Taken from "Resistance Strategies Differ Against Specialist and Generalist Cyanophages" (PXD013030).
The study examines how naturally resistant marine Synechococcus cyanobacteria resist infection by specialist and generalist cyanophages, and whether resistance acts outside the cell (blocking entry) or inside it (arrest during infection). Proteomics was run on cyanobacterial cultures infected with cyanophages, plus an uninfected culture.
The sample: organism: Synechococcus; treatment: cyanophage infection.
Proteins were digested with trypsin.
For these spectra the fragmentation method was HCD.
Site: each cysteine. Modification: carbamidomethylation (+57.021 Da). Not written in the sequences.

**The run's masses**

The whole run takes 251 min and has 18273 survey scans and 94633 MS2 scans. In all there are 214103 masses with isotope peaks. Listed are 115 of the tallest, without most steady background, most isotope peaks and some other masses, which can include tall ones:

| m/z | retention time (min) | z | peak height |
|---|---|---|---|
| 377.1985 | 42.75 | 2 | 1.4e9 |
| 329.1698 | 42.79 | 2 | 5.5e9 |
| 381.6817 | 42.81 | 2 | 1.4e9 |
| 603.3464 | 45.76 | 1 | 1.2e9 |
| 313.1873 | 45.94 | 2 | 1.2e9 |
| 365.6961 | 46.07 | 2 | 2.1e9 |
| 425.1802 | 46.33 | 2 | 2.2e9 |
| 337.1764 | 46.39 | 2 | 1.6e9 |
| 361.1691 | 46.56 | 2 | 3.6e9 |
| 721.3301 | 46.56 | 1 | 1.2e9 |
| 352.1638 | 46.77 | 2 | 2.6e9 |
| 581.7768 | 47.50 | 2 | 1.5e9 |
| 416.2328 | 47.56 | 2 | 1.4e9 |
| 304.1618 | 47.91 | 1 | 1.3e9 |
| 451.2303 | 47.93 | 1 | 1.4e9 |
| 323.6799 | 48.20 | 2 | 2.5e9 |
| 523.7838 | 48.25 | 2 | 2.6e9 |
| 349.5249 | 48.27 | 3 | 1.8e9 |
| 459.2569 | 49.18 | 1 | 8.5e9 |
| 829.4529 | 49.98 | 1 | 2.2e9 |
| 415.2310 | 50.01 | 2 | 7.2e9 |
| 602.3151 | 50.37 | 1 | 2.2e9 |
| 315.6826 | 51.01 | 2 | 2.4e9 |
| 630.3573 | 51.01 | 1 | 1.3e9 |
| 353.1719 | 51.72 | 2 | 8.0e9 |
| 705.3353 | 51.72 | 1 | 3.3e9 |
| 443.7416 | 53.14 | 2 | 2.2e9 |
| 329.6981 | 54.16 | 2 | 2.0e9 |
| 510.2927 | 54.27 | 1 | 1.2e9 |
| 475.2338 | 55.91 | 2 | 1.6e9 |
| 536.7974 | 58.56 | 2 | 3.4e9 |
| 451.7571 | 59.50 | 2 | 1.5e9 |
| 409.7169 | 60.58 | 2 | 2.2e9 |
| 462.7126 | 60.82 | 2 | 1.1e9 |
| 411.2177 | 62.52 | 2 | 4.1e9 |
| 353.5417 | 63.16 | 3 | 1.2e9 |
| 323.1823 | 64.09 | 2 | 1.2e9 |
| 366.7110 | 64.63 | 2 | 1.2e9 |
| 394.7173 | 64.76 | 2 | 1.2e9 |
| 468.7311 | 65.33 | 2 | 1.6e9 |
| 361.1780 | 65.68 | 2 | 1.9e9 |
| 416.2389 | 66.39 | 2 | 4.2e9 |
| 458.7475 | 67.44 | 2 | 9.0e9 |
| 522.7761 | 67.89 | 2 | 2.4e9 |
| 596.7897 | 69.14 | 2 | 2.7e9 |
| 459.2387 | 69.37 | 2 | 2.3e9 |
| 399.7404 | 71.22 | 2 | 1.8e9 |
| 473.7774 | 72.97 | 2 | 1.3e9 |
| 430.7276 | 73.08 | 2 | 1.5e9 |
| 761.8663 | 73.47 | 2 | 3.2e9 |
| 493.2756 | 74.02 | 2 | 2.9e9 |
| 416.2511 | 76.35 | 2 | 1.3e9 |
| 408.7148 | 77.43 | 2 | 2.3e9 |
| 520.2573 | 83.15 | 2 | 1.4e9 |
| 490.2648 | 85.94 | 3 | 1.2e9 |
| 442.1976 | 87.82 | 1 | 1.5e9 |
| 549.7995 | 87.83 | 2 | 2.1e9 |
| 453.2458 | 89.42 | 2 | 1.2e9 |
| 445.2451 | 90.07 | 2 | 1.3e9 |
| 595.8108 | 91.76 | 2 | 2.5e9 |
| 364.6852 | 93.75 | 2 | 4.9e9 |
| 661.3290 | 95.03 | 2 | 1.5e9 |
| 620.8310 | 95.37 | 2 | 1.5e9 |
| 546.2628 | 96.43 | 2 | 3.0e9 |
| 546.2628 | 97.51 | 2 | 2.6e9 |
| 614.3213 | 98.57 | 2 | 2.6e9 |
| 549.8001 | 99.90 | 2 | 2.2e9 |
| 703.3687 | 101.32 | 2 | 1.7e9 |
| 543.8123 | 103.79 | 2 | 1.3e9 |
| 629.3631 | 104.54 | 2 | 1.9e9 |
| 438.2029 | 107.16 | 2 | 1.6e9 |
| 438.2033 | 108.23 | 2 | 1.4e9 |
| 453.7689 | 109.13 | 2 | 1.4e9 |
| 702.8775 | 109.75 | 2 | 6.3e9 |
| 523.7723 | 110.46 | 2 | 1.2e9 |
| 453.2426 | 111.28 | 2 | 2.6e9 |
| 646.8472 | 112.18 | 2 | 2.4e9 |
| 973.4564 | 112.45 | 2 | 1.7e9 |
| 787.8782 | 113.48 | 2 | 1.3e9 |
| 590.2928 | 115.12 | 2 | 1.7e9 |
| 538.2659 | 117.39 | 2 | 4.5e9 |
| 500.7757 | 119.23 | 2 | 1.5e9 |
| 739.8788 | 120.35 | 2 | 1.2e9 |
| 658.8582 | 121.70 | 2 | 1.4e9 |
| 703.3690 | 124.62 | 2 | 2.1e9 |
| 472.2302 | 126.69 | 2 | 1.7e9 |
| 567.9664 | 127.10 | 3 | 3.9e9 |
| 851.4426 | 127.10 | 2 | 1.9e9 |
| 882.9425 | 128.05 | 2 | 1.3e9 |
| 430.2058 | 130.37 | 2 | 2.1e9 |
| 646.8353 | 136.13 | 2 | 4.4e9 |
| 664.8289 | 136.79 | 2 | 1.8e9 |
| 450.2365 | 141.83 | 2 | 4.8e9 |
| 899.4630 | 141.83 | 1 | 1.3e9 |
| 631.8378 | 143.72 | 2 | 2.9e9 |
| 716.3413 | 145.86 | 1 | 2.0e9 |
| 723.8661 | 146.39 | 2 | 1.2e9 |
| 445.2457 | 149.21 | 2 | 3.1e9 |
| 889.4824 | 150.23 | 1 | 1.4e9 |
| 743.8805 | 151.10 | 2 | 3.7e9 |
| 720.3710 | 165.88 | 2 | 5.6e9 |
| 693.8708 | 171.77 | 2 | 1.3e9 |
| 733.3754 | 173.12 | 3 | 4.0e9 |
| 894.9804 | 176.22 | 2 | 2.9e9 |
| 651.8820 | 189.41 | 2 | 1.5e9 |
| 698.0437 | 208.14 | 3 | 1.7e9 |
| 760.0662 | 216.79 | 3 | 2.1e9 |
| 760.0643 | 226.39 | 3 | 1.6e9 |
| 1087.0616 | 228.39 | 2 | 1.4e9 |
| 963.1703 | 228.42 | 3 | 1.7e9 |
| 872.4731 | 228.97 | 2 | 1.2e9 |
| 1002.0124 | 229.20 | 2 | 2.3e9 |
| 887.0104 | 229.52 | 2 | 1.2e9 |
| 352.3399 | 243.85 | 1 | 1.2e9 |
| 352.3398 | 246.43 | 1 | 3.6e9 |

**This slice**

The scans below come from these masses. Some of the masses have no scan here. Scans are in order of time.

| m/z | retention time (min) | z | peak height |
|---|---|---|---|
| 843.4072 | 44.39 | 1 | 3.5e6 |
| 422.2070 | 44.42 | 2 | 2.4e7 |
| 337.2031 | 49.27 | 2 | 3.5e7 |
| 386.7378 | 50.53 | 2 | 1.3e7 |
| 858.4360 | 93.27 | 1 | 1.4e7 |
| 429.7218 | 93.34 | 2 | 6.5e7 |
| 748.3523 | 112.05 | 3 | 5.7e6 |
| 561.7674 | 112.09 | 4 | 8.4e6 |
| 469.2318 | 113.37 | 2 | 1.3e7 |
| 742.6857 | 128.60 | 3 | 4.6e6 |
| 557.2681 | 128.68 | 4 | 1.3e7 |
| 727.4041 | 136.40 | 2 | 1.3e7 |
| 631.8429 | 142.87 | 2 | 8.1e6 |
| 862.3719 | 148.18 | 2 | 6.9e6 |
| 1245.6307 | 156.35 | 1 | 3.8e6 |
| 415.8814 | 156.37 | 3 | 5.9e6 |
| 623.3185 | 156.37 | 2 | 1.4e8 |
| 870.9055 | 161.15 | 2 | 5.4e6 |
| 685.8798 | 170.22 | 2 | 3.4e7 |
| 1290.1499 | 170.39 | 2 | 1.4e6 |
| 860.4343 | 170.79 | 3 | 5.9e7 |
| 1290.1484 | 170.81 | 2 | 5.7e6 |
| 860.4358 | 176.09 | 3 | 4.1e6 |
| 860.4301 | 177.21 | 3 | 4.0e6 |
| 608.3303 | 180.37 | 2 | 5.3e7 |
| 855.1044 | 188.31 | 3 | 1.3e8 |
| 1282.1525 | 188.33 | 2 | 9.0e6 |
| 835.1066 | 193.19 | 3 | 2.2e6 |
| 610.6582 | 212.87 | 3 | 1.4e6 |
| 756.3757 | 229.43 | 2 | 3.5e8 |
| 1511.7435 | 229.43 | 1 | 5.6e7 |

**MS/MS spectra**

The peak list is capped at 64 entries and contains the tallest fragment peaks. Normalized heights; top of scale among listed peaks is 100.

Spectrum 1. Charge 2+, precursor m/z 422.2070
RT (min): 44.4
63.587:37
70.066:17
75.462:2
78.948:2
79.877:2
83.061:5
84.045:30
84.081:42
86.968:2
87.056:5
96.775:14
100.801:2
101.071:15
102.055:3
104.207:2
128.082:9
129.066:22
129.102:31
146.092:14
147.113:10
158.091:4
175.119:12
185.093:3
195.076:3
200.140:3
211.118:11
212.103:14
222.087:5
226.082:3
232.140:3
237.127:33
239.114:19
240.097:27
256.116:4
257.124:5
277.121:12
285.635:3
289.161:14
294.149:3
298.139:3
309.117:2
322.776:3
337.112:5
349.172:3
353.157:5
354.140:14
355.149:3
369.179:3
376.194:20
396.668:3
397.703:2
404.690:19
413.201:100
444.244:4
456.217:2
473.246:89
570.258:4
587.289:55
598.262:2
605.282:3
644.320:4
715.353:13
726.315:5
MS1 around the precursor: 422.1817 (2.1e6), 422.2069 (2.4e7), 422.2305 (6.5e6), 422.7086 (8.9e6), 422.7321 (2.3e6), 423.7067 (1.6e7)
Suggested sequence: QQNPSGGR - almost certain, 99%
Fragment assignments:
mz,ion
413.20,precursor-H2O++
473.25,y5+
587.29,y6+
237.13,y5++
84.05,Q-NH3 immonium
240.10,b2-NH3+
376.19,y4+
239.11,b2-H2O+
70.07,P immonium
101.07,a1+
212.10,int. NP
354.14,b3-NH3+
289.16,y3+
715.35,y7+
175.12,y1+
257.12,b2+
353.16,b3-H2O+
87.06,N immonium
570.26,y6-NH3+
158.09,y1-NH3+
349.17,y7-H2O++
232.14,y2+
185.09,int. PS
285.64,y6-NH3++
294.15,y6++
456.22,y5-NH3+

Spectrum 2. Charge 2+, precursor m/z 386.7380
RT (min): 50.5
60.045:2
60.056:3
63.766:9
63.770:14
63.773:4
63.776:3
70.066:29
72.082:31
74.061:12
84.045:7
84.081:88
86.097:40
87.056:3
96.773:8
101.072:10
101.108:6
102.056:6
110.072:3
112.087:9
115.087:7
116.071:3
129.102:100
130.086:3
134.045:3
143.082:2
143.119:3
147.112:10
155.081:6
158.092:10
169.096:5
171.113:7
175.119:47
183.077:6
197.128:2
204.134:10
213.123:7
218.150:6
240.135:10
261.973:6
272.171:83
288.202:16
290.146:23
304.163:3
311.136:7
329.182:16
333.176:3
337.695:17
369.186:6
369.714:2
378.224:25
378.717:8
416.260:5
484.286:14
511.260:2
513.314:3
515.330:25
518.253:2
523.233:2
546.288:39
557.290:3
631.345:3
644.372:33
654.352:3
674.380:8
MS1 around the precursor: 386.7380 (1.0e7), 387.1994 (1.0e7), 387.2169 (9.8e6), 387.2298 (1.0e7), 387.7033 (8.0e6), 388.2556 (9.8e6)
Suggested sequence: KEGAVLR - highly likely, 90%
Fragment assignments:
mz,ion
84.08,K-NH3 immonium
175.12,y1+
86.10,L/I immonium
644.37,y6+
72.08,V immonium
378.22,precursor-NH3++
515.33,y5+
288.20,y2+
240.14,b2-H2O+
158.09,y1-NH3+
112.09,R-NH3 immonium
84.05,E-H2O immonium
102.06,E immonium
101.11,a1+

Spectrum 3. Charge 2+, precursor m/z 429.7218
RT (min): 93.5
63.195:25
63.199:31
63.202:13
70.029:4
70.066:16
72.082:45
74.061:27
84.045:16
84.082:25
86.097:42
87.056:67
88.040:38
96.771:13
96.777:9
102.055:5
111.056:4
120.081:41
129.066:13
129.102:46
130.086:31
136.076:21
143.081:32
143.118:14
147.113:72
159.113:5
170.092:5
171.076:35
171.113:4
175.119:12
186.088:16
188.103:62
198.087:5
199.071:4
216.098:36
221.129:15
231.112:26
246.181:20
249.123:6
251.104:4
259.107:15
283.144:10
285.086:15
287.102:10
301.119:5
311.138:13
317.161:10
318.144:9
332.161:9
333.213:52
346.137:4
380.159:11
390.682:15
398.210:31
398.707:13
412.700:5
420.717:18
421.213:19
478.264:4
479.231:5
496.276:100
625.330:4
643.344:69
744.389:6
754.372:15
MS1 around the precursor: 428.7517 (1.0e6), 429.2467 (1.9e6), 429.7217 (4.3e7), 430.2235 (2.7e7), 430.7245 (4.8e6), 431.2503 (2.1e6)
Suggested sequence: NTFYSVK - almost certain, 99%
Fragment assignments:
mz,ion
496.28,y4+
147.11,y1+
643.34,y5+
87.06,a1+
188.10,a2+
333.21,y3+
129.10,y1-H2O+
72.08,V immonium
120.08,F immonium
216.10,b2+
130.09,y1-NH3+
74.06,T immonium
231.11,int. TF-H2O
84.08,K-NH3 immonium
136.08,Y immonium
246.18,y2+
420.72,precursor-H2O++
221.13,int. TF-CO
311.14,int. FY
283.14,int. FY-CO
249.12,int. TF
744.39,y6+
198.09,b2-H2O+
478.26,y4-H2O+
251.10,int. YS
199.07,b2-NH3+
625.33,y5-H2O+
346.14,b3-NH3+

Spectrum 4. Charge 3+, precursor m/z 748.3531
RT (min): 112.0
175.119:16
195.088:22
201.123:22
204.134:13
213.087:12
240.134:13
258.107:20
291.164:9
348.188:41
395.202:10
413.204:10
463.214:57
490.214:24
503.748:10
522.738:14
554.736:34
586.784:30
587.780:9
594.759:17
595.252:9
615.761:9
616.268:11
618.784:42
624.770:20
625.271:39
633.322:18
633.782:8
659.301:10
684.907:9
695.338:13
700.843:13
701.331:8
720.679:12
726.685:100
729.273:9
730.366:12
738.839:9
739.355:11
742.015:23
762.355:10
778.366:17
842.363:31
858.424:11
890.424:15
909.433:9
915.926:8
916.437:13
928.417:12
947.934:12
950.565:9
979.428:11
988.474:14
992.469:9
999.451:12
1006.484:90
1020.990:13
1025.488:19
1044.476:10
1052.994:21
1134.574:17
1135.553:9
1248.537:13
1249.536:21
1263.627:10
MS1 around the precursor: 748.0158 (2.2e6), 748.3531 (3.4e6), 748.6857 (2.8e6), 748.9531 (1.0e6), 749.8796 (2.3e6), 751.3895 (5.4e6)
Suggested sequence: HGM[+15.9949]NCLLHEKPFEGIN[+0.9840]GSGK isolated at M+1 - highly likely, 90%
Fragment assignments:
mz,ion
726.69,precursor-CH4SO+++
1006.48,y10+
463.21,y5+
618.78,b10++
348.19,y4+
554.74,b9++
842.36,b7+
490.21,b8++
742.02,precursor-H2O+++
195.09,b2+
1052.99,y19++
633.32,y7+
778.37,b7-CH4SO+
1134.57,y11+
890.42,b15++
988.47,y10-H2O+
1020.99,y19-CH4SO++
700.84,y13++
204.13,y2+
947.93,b16++
979.43,b8+
395.20,int. HEK
762.36,y8+
1044.48,y19-NH3++
1263.63,y12+
503.75,y10++
659.30,int. PFEGIN[+0.9840]
909.43,y9+
729.27,b6+
291.16,y3+

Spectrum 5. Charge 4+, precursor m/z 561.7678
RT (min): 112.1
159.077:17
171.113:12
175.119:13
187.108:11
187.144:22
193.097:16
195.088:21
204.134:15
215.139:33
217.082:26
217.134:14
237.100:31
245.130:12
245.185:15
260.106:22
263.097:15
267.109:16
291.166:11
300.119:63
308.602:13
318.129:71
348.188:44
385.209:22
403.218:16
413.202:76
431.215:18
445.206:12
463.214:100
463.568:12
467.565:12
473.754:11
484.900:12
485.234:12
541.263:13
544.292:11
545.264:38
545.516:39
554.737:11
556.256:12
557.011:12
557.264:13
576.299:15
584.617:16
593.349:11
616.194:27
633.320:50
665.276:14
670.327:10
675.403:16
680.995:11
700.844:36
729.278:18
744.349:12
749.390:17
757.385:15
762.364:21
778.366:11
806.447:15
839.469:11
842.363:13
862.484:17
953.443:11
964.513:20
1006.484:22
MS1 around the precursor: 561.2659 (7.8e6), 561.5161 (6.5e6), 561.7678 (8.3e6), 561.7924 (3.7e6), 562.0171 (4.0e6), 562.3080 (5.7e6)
Suggested sequence: HGM[+15.9949]NCLLHEKPFEGIN[+0.9840]GSGK isolated at M+2 - highly likely, 90%
Fragment assignments:
mz,ion
463.21,y5+
633.32,y7+
348.19,y4+
545.52,precursor-CH4SO++++ iso1
545.26,precursor-CH4SO++++
700.84,y13++
616.19,b5+
1006.48,y10+
762.36,y8+
195.09,b2+
729.28,b6+
576.30,y6+
757.39,y14++
204.13,y2+
842.36,b7+
308.60,b5++
557.26,precursor-NH3++++ iso1
744.35,y8-H2O+
445.21,b11+++
557.01,precursor-NH3++++
556.26,b14+++
467.57,y13+++
778.37,b7-CH4SO+
187.11,y2-NH3+
554.74,b9++
291.17,y3+

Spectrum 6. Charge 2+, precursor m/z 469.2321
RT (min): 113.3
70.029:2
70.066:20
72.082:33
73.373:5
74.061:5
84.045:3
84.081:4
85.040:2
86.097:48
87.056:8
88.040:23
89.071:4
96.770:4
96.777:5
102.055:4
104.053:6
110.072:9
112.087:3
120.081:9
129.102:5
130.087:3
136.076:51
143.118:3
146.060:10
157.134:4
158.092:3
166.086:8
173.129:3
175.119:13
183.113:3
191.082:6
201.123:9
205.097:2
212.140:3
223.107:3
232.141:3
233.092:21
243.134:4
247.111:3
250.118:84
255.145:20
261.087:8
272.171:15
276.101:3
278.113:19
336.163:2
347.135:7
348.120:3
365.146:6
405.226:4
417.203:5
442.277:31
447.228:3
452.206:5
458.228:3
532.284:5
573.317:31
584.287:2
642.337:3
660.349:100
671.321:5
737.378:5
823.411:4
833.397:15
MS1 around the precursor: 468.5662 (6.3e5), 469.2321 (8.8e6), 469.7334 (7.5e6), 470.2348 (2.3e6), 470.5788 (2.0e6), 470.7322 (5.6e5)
Suggested sequence: NYSMGLPR - almost certain, 99%
Fragment assignments:
mz,ion
660.35,y6+
250.12,a2+
136.08,Y immonium
86.10,L/I immonium
573.32,y5+
442.28,y4+
70.07,P immonium
255.15,y2-NH3+
278.11,b2+
272.17,y2+
175.12,y1+
87.06,a1+
261.09,b2-NH3+
347.14,b3-H2O+
104.05,M immonium
365.15,b3+
823.41,y7+
158.09,y1-NH3+
642.34,y6-H2O+
276.10,int. SMG
112.09,R-NH3 immonium
348.12,b3-NH3+

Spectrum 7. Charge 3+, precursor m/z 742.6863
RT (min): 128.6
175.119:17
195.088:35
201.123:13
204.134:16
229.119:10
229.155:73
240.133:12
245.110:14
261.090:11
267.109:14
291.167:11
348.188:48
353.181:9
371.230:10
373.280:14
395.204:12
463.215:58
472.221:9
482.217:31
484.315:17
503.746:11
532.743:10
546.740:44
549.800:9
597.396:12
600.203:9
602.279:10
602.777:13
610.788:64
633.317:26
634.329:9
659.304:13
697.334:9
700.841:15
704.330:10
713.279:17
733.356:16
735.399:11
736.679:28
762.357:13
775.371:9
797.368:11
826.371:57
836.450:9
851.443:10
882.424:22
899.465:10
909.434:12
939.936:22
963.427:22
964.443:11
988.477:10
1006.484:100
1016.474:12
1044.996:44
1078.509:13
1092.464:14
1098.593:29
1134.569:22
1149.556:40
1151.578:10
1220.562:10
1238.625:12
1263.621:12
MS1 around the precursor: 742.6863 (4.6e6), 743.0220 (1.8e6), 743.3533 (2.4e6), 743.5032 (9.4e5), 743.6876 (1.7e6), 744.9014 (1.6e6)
Suggested sequence: HGMNCLLHEKPFEGIN[+0.9840]GSGK - almost certain, 99%
Fragment assignments:
mz,ion
1006.48,y10+
610.79,b10++
463.22,y5+
826.37,b7+
348.19,y4+
546.74,b9++
1045.00,y19++
195.09,b2+
482.22,b8++
736.68,precursor-H2O+++
633.32,y7+
882.42,b15++
1134.57,y11+
939.94,b16++
963.43,b8+
713.28,b6+
204.13,y2+
700.84,y13++
267.11,int. HE
1092.46,b9+
659.30,int. PFEGIN[+0.9840]
201.12,int. IN[+0.9840]-CO
762.36,y8+
602.78,b10-NH3++ iso1
1016.47,y18++
395.20,int. HEK
909.43,y9+
1263.62,y12+
797.37,b13++
291.17,y3+
503.75,y10++
229.12,int. IN[+0.9840]
988.48,y10-H2O+
1220.56,b10+
602.28,b10-NH3++
600.20,b5+

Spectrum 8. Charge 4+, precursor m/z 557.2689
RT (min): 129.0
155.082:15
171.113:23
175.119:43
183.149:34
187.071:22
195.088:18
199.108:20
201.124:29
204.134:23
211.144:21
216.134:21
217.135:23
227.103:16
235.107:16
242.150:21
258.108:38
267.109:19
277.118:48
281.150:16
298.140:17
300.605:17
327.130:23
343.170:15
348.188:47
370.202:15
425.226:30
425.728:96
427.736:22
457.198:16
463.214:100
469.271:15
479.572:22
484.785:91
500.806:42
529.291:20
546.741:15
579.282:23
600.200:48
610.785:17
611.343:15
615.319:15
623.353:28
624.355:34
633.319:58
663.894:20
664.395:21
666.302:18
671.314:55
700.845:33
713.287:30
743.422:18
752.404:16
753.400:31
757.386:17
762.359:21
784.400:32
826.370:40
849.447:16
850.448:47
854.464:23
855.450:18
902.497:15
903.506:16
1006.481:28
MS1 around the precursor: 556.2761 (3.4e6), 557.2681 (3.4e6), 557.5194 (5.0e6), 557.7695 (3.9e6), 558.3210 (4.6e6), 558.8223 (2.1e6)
Same neutral mass as scan 7, at another charge and at about the same time. Recurring here: scan 7's b10++, y2+, y4+, y5+, y7+, y8+, y10+ and y13++.
Suggested sequence: HGMNCLLHEKPFEGIN[+0.9840]GSGK - almost certain, 99%
Fragment assignments:
mz,ion
463.21,y5+
633.32,y7+
600.20,b5+
348.19,y4+
826.37,b7+
700.85,y13++
713.29,b6+
1006.48,y10+
204.13,y2+
762.36,y8+
195.09,b2+
300.61,b5++
610.79,b10++
757.39,y14++
546.74,b9++
615.32,y7-H2O+

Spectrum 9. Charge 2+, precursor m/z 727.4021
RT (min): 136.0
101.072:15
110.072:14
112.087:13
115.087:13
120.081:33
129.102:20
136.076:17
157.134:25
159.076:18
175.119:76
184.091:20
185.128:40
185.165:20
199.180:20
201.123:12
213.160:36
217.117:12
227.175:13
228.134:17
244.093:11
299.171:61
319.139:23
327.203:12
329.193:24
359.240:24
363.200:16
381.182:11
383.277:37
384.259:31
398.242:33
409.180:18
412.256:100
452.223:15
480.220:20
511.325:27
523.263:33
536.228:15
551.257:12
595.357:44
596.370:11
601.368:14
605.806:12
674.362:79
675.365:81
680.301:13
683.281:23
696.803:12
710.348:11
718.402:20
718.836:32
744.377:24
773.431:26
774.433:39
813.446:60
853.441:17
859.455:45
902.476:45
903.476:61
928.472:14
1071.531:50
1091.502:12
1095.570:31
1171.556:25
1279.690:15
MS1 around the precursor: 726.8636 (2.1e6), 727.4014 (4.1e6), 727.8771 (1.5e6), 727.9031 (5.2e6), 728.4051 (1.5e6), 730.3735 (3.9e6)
Suggested sequence: LLRPDEEIELAR - almost certain, 99%
Fragment assignments:
mz,ion
175.12,y1+
1071.53,y9+
859.46,y7+
595.36,b5+
383.28,b3+
1095.57,b9+
359.24,y3+
199.18,a2+
718.40,precursor-H2O++
853.44,b7+
1279.69,b11+
601.37,y5+
112.09,R-NH3 immonium
227.18,b2+
605.81,y10-NH3++

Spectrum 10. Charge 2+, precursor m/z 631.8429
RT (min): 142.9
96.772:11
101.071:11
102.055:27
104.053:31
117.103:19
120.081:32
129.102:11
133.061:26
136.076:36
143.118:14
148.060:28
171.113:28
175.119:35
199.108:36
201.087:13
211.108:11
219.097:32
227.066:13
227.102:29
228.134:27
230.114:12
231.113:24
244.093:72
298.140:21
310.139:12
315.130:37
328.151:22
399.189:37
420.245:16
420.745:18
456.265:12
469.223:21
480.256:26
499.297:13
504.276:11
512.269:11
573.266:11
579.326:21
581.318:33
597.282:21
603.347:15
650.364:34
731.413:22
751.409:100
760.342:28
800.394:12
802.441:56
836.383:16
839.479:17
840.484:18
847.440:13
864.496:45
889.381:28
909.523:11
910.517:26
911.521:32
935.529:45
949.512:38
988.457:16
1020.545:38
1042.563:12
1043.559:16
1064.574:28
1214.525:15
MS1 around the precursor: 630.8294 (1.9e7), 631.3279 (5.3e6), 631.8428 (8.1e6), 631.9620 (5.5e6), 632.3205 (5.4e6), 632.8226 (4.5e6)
Suggested sequence: TPEAITAVGTFR - almost certain, 99%
Fragment assignments:
mz,ion
751.41,y7+
935.53,y9+
864.50,y8+
399.19,b4+
199.11,b2+
175.12,y1+
650.36,y6+
581.32,y11++
120.08,F immonium
171.11,a2+
1064.57,y10+
102.06,E immonium
228.13,int. AVG
480.26,y4+
328.15,b3+
298.14,int. PEA
579.33,y5+
310.14,b3-H2O+
512.27,b5+

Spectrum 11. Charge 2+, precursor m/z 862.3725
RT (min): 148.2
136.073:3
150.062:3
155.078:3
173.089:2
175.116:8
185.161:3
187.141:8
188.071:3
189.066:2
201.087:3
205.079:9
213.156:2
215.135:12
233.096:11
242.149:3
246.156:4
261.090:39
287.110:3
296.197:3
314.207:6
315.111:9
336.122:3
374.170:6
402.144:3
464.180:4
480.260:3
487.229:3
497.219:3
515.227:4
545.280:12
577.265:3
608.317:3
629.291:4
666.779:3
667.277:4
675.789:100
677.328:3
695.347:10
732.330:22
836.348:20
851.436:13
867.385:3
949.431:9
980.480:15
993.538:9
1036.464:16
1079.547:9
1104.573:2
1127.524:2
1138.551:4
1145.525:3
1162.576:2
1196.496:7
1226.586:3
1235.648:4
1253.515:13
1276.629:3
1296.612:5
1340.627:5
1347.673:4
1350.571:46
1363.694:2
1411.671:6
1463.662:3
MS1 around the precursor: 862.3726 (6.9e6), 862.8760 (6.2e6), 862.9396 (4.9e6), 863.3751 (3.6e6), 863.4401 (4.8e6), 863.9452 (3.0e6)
Suggested sequence: MELPGCSLCMGNQAR - almost certain, 99%
Fragment assignments:
mz,ion
675.79,y12++
1350.57,y12+
261.09,b2+
732.33,y13++
836.35,y7+
1036.46,y9+
1253.52,y11+
545.28,y5+
233.10,a2+
315.11,int. PGC
949.43,y8+
175.12,y1+
1196.50,y10+
374.17,b3+
246.16,y2+
667.28,y12-NH3++
515.23,int. PGCSL
402.14,int. PGCS
1463.66,y13+
666.78,y12-H2O++
Looks chimeric with: TLVANM[+15.9949]VEGVSQGFTR, 2+, precursor 862.94. Ions: b3+ 314.21, y4+ 480.26, y5+ 608.32, y6+ 695.35, y8+ 851.44, y9+ 980.48, y10+ 1079.55, y11+ 1226.59, y12+ 1340.63, y13+ 1411.67

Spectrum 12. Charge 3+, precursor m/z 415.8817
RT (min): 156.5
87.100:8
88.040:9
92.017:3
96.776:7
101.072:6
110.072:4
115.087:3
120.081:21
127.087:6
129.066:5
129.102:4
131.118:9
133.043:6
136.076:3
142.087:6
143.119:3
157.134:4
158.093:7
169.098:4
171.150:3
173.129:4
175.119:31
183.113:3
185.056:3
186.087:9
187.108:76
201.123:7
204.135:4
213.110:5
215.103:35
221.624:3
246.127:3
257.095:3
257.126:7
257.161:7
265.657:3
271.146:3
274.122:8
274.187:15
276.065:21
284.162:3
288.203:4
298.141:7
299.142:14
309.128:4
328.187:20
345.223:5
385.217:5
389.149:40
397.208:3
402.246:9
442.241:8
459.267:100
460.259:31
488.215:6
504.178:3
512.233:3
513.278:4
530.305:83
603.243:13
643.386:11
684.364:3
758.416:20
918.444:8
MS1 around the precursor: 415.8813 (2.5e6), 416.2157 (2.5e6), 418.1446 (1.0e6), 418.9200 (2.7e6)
Suggested sequence: DVICDLAGQVR - almost certain, 99%
Fragment assignments:
mz,ion
459.27,y4+
530.31,y5+
187.11,a2+
389.15,int. ICD
215.10,b2+
175.12,y1+
276.07,int. CD
328.19,b3+
758.42,y7+
274.19,y2+
603.24,b5+
643.39,y6+
402.25,y3+
88.04,a1+
186.09,int. GQ
274.12,int. IC
442.24,y4-NH3+
918.44,y8+
158.09,y1-NH3+
257.13,int. AGQ
257.16,y2-NH3+
133.04,C(cam) immonium
101.07,Q immonium
488.22,b4+
385.22,y3-NH3+
129.07,int. AG
513.28,y5-NH3+
221.62,y4-NH3++
246.13,int. IC-CO
265.66,y5++

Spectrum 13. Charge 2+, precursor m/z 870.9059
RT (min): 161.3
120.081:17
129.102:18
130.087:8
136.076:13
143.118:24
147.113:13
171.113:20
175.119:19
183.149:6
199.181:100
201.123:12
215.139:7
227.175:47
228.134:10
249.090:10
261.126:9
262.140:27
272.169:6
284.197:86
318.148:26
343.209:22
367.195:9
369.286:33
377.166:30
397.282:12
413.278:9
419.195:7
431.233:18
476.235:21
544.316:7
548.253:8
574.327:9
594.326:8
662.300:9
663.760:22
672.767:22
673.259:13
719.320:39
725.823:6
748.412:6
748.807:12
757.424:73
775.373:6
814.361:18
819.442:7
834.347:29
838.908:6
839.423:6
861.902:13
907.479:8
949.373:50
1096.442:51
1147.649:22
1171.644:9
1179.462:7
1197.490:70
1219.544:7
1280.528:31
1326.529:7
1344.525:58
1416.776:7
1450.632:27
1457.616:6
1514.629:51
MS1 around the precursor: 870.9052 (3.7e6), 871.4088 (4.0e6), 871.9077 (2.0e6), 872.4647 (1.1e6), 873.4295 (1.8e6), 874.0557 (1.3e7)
Suggested sequence: no peptide assigned

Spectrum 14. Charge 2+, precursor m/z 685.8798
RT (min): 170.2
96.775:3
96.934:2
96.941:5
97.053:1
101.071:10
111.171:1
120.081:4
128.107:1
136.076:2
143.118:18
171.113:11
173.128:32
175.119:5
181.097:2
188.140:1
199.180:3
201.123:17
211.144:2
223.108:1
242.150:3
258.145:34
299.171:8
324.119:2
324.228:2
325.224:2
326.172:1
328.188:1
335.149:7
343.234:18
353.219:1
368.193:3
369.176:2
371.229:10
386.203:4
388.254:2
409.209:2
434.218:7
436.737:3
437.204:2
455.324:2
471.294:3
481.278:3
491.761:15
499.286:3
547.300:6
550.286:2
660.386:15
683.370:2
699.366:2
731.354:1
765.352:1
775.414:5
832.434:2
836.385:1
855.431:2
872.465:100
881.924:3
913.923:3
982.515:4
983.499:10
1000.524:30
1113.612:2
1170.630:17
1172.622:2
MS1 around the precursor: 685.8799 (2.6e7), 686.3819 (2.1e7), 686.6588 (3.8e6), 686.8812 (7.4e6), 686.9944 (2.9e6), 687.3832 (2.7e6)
Suggested sequence: SIGIQPDLLVCR - about even, 50%; SIGIQPDILVCR - about even, 50%
I/L variants: identical fragment masses.
Fragment assignments, assuming the first:
mz,ion
872.47,y7+
258.15,b3+
173.13,a2+
1000.52,y8+
343.23,a4+
143.12,int. IG-CO
201.12,b2+
1170.63,y10+
660.39,y5+
491.76,y8-H2O++
171.11,int. IG
983.50,y8-NH3+
371.23,b4+
101.07,Q immonium
299.17,int. GIQ
335.15,y2+
434.22,y3+
547.30,y4+
175.12,y1+
775.41,y6+
982.52,y8-H2O+
481.28,b5-H2O+
436.74,y7++
242.15,int. IQ
471.29,a5+
499.29,b5+
1113.61,y9+
855.43,y7-NH3+
353.22,b4-H2O+
326.17,int. PDL

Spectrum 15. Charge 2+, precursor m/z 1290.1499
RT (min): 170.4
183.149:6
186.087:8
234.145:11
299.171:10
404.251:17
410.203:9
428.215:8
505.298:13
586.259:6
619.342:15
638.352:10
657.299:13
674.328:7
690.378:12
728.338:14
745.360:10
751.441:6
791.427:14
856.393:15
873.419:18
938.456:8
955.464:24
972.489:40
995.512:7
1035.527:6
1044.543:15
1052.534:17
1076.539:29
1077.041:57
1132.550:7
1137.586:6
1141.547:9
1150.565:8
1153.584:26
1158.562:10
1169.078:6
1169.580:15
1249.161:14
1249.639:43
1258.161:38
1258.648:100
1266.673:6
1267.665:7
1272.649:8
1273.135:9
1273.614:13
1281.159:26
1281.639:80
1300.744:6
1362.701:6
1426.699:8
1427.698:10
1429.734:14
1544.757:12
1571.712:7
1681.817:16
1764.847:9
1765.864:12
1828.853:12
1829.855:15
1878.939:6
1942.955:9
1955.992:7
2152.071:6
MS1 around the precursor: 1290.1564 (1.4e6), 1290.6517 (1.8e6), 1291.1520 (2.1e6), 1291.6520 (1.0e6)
Suggested sequence: ELGQPIIM[+15.9949]HDYITGGFTANTGLSK - almost certain, 99%
Fragment assignments:
mz,ion
1281.64,precursor-NH3++
1077.04,y20++ iso1
1249.64,y13-NH3+
1076.54,y20++
1153.58,y12+
404.25,y4+
1052.53,y11+
1681.82,y16+
619.34,y6+
1829.86,y17+ iso1
1169.58,y22++ iso1
1044.54,y20-CH4SO++
1429.73,y14+
791.43,y8+
505.30,y5+
1765.86,y17-CH4SO+ iso1
1544.76,y15+
1828.85,y17+
690.38,y7+
234.15,y2+
299.17,int. LGQ
1427.70,b12+ iso1
638.35,b6+
410.20,b4-H2O+
1764.85,y17-CH4SO+
186.09,int. GQ
1150.57,b10+
1426.70,b12+
428.22,b4+
1132.55,b10-H2O+
995.51,y10+
1266.67,y13+
1362.70,b12-CH4SO+
1169.08,y22++
751.44,b7+
1035.53,b9+
2152.07,y20+

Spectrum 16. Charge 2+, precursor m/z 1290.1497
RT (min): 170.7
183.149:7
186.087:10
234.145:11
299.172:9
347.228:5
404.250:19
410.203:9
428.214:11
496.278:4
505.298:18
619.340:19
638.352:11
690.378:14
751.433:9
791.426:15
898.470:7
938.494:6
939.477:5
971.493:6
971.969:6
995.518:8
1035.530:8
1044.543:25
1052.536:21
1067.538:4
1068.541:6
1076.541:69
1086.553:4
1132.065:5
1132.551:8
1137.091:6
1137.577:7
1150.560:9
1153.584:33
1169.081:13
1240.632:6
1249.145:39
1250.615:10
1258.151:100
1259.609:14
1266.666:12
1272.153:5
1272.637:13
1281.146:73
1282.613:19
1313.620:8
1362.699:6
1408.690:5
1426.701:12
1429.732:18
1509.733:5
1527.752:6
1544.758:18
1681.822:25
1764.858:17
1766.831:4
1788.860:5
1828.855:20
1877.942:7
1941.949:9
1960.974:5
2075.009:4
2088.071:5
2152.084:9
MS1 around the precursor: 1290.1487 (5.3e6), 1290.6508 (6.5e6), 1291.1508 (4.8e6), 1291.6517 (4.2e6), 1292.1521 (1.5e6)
Same precursor as scan 15 and at about the same time. The peaks in common include scan 15's y13+, y14+, y15+, y16+, y17+, y20+, y20++ and y22++.
Suggested sequence: ELGQPIIM[+15.9949]HDYITGGFTANTGLSK - almost certain, 99%
Fragment assignments:
mz,ion
1258.15,precursor-CH4SO++
1281.15,precursor-H2O++
1076.54,y20++
1153.58,y12+
1681.82,y16+
1044.54,y20-CH4SO++
1052.54,y11+
1828.86,y17+
404.25,y4+
619.34,y6+
505.30,y5+
1429.73,y14+
1544.76,y15+
1764.86,y17-CH4SO+
791.43,y8+
690.38,y7+
1169.08,y22++
1426.70,b12+
1266.67,y13+
428.21,b4+
234.15,y2+
638.35,b6+
186.09,int. GQ
299.17,int. LGQ
1150.56,b10+
2152.08,y20+
410.20,b4-H2O+
1941.95,y18+
751.43,b7+
1035.53,b9+
1313.62,b11+
1132.55,b10-H2O+
995.52,y10+
898.47,b8+
1877.94,y18-CH4SO+
938.49,y9+
1527.75,b13+
1362.70,b12-CH4SO+
971.97,b18-H2O++
1132.07,y21-NH3++
1788.86,b16+
347.23,y3+
1408.69,b12-H2O+
1509.73,b13-H2O+
2088.07,y20-CH4SO+
1067.54,y20-H2O++
2075.01,b19+
1086.55,b10-CH4SO+

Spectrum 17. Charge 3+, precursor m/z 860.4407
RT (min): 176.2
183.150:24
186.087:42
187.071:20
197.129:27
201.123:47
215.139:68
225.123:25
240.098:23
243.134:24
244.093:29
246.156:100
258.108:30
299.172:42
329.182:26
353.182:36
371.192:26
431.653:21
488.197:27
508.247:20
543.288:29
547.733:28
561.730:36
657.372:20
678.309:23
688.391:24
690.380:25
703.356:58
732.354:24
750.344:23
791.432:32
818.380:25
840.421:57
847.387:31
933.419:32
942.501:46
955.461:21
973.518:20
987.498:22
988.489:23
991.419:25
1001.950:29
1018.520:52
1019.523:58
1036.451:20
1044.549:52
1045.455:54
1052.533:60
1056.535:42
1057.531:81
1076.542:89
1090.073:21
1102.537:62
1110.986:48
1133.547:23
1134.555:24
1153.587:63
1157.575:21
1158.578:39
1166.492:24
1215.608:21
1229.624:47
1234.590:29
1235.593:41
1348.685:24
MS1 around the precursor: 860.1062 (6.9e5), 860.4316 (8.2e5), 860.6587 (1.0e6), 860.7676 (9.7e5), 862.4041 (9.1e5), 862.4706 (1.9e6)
Suggested sequence: no peptide assigned

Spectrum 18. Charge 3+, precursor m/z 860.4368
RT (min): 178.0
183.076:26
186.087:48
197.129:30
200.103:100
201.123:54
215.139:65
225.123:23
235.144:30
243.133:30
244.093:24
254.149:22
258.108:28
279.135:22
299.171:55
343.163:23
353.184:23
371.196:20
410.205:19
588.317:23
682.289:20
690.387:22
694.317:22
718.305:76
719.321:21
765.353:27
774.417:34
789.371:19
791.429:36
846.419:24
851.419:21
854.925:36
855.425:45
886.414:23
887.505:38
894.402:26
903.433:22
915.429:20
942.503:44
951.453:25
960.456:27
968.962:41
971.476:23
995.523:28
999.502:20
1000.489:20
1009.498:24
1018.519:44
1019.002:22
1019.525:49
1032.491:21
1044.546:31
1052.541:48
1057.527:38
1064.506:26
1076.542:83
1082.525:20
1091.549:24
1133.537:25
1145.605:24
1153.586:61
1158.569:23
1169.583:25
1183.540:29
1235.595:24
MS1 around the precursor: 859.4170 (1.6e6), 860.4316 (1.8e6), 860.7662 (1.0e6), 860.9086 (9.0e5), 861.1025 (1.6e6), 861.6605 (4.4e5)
Suggested sequence: ELGQPIIM[+15.9949]HDYITGGFTANTGLSK - less likely, 35%; none of these - more likely than not, 65%
Fragment assignments:
mz,ion
1076.54,y20++
215.14,a2+
1153.59,y12+
299.17,int. LGQ
1019.53,b9-NH3+ iso1
1052.54,y11+
1018.52,b9-NH3+
791.43,y8+
1044.55,y20-CH4SO++
243.13,b2+
995.52,y10+
1133.54,b10-NH3+
225.12,b2-H2O+
971.48,y18++
886.41,b16-NH3++
690.39,y7+
1019.00,y19-H2O++
410.21,b4-H2O+

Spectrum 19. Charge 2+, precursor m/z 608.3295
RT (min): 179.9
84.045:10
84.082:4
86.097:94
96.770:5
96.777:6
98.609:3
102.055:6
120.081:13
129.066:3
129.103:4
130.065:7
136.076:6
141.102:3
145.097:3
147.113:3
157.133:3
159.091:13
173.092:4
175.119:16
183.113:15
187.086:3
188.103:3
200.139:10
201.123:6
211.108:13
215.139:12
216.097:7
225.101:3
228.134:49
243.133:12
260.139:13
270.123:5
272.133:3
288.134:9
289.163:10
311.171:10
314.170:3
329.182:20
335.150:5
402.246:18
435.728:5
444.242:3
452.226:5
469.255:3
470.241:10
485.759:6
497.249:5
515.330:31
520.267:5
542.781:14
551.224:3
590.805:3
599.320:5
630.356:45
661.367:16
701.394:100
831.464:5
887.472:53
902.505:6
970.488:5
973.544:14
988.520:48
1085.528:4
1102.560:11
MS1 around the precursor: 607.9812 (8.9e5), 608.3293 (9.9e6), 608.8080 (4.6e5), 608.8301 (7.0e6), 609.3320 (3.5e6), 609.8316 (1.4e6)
Suggested sequence: LNTWADILNR - about even, 50%; INTWADIINR - about even, 50%
I/L variants: identical fragment masses.
Fragment assignments, assuming the first:
mz,ion
701.39,y6+
86.10,L/I immonium
887.47,y7+
228.13,b2+
988.52,y8+
630.36,y5+
515.33,y4+
329.18,b3+
402.25,y3+
175.12,y1+
542.78,y9-H2O++
211.11,b2-NH3+
260.14,int. TW-CO
159.09,W immonium
1102.56,y9+
311.17,b3-H2O+
289.16,y2+
200.14,a2+
288.13,int. TW
216.10,int. NT
485.76,y8-H2O++
270.12,int. TW-H2O
599.32,precursor-H2O++
497.25,b4-H2O+
435.73,y7-NH3++
1085.53,y9-NH3+
272.13,y2-NH3+
188.10,int. NT-CO
444.24,y7++

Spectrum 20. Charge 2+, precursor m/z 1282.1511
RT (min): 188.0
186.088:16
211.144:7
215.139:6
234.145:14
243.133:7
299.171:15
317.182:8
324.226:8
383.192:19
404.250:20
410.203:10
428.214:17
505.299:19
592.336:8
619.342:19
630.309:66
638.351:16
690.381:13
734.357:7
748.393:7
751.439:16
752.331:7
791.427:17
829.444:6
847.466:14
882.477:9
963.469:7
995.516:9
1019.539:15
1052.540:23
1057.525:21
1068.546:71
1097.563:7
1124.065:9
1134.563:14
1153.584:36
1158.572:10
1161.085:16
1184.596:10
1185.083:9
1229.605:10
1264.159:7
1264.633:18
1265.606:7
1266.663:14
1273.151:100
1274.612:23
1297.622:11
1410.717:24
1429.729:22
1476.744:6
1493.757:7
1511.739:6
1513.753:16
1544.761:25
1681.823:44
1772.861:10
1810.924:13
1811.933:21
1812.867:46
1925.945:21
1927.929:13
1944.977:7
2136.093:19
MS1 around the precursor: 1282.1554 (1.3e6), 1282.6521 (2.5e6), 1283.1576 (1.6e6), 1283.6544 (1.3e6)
Against scan 16, the neutral mass is about 16.00 Da lighter. The peaks in common include scan 16's y8+, y10+, y11+, y12+, y13+, y14+, y15+ and y16+. Moved by the same mass: that scan's b8+ to 882.48, b9+ to 1019.54, b10+ to 1134.56, b11+ to 1297.62, b12+ to 1410.72.
Suggested sequence: ELGQPIIMHDYITGGFTANTGLSK - almost certain, 99%
Fragment assignments:
mz,ion
1273.15,precursor-H2O++
1068.55,y20++
1812.87,y17+
1681.82,y16+
1153.58,y12+
1544.76,y15+
1410.72,b12+
1052.54,y11+
1429.73,y14+
1925.95,y18+
404.25,y4+
505.30,y5+
2136.09,y20+
619.34,y6+
428.21,b4+
791.43,y8+
186.09,int. GQ
1161.09,y22++
638.35,b6+
751.44,b7+
299.17,int. LGQ
1019.54,b9+
1266.66,y13+
1134.56,b10+
234.15,y2+
1927.93,b18-NH3+
690.38,y7+
1297.62,b11+
410.20,b4-H2O+
1772.86,b16+
1124.07,y21-NH3++
995.52,y10+
882.48,b8+
324.23,int. PII
963.47,y18++
243.13,b2+
1493.76,b13-H2O+
211.14,int. PI
215.14,a2+

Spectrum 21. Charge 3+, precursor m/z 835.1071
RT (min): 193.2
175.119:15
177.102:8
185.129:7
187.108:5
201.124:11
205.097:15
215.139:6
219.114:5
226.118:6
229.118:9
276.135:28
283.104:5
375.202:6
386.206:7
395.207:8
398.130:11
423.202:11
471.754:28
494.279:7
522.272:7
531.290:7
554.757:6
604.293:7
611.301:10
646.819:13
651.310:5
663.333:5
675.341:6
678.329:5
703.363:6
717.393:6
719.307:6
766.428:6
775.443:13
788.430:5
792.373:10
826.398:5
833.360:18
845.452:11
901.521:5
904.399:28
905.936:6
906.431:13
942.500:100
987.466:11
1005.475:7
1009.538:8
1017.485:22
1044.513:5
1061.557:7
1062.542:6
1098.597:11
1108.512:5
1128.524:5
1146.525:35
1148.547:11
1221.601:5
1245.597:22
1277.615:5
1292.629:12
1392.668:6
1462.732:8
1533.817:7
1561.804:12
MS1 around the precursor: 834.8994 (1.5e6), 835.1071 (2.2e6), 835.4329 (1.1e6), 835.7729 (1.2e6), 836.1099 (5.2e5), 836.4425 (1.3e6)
Suggested sequence: CLN[+0.9840]GLRETYLALGVPGASVAEGVR - more likely than not, 80%; none of these - less likely, 20%
Fragment assignments:
mz,ion
942.50,y10+
471.75,y10++
175.12,y1+
646.82,b11++
1292.63,b11+
1561.80,b14+
845.45,y9+
1098.60,y12+
611.30,b10++
1462.73,b13+
1533.82,a14+
531.29,y5+
386.21,y8-NH3++
226.12,int. PGA
703.36,b12++
717.39,y7+
554.76,b9++
788.43,y8+
826.40,b7-H2O+
1108.51,b9+
1221.60,b10+

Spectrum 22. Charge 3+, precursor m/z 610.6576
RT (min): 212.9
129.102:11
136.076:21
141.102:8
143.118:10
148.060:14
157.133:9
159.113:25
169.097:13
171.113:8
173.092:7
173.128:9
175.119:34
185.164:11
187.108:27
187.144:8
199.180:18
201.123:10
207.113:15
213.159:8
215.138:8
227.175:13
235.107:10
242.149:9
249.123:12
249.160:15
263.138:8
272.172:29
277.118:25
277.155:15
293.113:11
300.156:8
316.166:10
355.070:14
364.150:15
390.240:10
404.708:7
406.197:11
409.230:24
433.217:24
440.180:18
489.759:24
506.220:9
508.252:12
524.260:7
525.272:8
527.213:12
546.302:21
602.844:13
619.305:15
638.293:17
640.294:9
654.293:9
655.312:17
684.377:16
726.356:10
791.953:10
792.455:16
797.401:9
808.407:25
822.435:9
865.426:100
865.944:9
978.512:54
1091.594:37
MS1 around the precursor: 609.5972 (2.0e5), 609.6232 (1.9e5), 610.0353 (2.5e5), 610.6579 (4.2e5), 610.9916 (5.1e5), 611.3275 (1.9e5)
Suggested sequence: unidentified

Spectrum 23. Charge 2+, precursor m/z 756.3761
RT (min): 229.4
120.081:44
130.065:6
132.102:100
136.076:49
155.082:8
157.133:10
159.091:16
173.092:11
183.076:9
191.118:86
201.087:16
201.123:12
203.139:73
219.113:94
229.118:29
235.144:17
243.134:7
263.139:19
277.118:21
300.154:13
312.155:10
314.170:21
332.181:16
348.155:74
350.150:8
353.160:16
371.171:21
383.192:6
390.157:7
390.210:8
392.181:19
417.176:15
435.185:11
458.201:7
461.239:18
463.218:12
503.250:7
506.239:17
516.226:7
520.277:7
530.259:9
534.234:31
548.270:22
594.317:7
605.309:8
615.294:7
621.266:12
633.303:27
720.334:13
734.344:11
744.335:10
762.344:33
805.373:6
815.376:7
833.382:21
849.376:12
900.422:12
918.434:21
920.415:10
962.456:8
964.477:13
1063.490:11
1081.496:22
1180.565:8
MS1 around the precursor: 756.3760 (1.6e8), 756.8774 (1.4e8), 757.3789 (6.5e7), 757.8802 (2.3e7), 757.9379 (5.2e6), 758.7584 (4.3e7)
Suggested sequence: AFELSPSWYVEAL - almost certain, 99%
Fragment assignments:
mz,ion
132.10,y1+
219.11,b2+
191.12,a2+
348.16,b3+
203.14,y2+
136.08,Y immonium
120.08,F immonium
762.34,int. PSWYVE
534.23,int. PSWY
229.12,int. VE
633.30,int. PSWYV
548.27,b5+
1081.50,b9+
314.17,y3-H2O+
918.43,b8+
371.17,int. PSW
277.12,int. FE
263.14,int. YV
392.18,int. YVE
461.24,b4+
235.14,int. YV-CO
353.16,int. PSW-H2O
201.09,int. EA
159.09,W immonium
332.18,y3+
300.15,int. VEA
964.48,y8+
201.12,int. LS
900.42,b8-H2O+
463.22,int. YVEA
1063.49,b9-H2O+
173.09,int. EA-CO
183.08,int. EA-H2O
530.26,b5-H2O+
1180.57,b10+
350.15,int. WY
594.32,y5+
458.20,int. SPSW
243.13,int. EL
520.28,a5+

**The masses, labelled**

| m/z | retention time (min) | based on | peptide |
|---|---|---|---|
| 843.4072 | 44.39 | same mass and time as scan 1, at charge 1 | QQNPSGGR |
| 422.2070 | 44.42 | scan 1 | QQNPSGGR |
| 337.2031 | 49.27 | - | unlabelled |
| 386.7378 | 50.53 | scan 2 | KEGAVLR |
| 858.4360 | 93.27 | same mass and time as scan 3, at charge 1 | NTFYSVK |
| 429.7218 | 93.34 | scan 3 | NTFYSVK |
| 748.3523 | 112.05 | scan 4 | HGM[+15.9949]NCLLHEKPFEGIN[+0.9840]GSGK isolated at M+1 |
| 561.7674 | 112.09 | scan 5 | HGM[+15.9949]NCLLHEKPFEGIN[+0.9840]GSGK isolated at M+2 |
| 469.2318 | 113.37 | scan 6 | NYSMGLPR |
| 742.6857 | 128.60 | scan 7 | HGMNCLLHEKPFEGIN[+0.9840]GSGK |
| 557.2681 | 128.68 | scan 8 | HGMNCLLHEKPFEGIN[+0.9840]GSGK |
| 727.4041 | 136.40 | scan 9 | LLRPDEEIELAR |
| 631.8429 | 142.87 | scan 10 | TPEAITAVGTFR |
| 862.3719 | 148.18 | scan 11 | MELPGCSLCMGNQAR |
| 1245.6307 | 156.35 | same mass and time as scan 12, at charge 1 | DVICDLAGQVR |
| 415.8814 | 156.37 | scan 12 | DVICDLAGQVR |
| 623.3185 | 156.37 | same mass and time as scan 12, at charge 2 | DVICDLAGQVR |
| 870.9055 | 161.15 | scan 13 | unlabelled |
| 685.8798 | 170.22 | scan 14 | SIGIQPDLLVCR (I or L uncertain) |
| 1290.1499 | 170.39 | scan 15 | ELGQPIIM[+15.9949]HDYITGGFTANTGLSK |
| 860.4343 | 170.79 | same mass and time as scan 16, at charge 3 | ELGQPIIM[+15.9949]HDYITGGFTANTGLSK |
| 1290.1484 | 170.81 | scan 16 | ELGQPIIM[+15.9949]HDYITGGFTANTGLSK |
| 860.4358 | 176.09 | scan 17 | unlabelled |
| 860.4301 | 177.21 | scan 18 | ELGQPIIM[+15.9949]HDYITGGFTANTGLSK (only a guess) |
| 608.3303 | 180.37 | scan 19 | LNTWADILNR (I or L uncertain) |
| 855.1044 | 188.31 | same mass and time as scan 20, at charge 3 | ELGQPIIMHDYITGGFTANTGLSK |
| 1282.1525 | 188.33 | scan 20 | ELGQPIIMHDYITGGFTANTGLSK |
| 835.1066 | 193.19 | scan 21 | CLN[+0.9840]GLRETYLALGVPGASVAEGVR (uncertain) |
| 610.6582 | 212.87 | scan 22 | unlabelled |
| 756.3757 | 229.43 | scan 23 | AFELSPSWYVEAL |
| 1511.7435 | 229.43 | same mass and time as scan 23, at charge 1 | AFELSPSWYVEAL |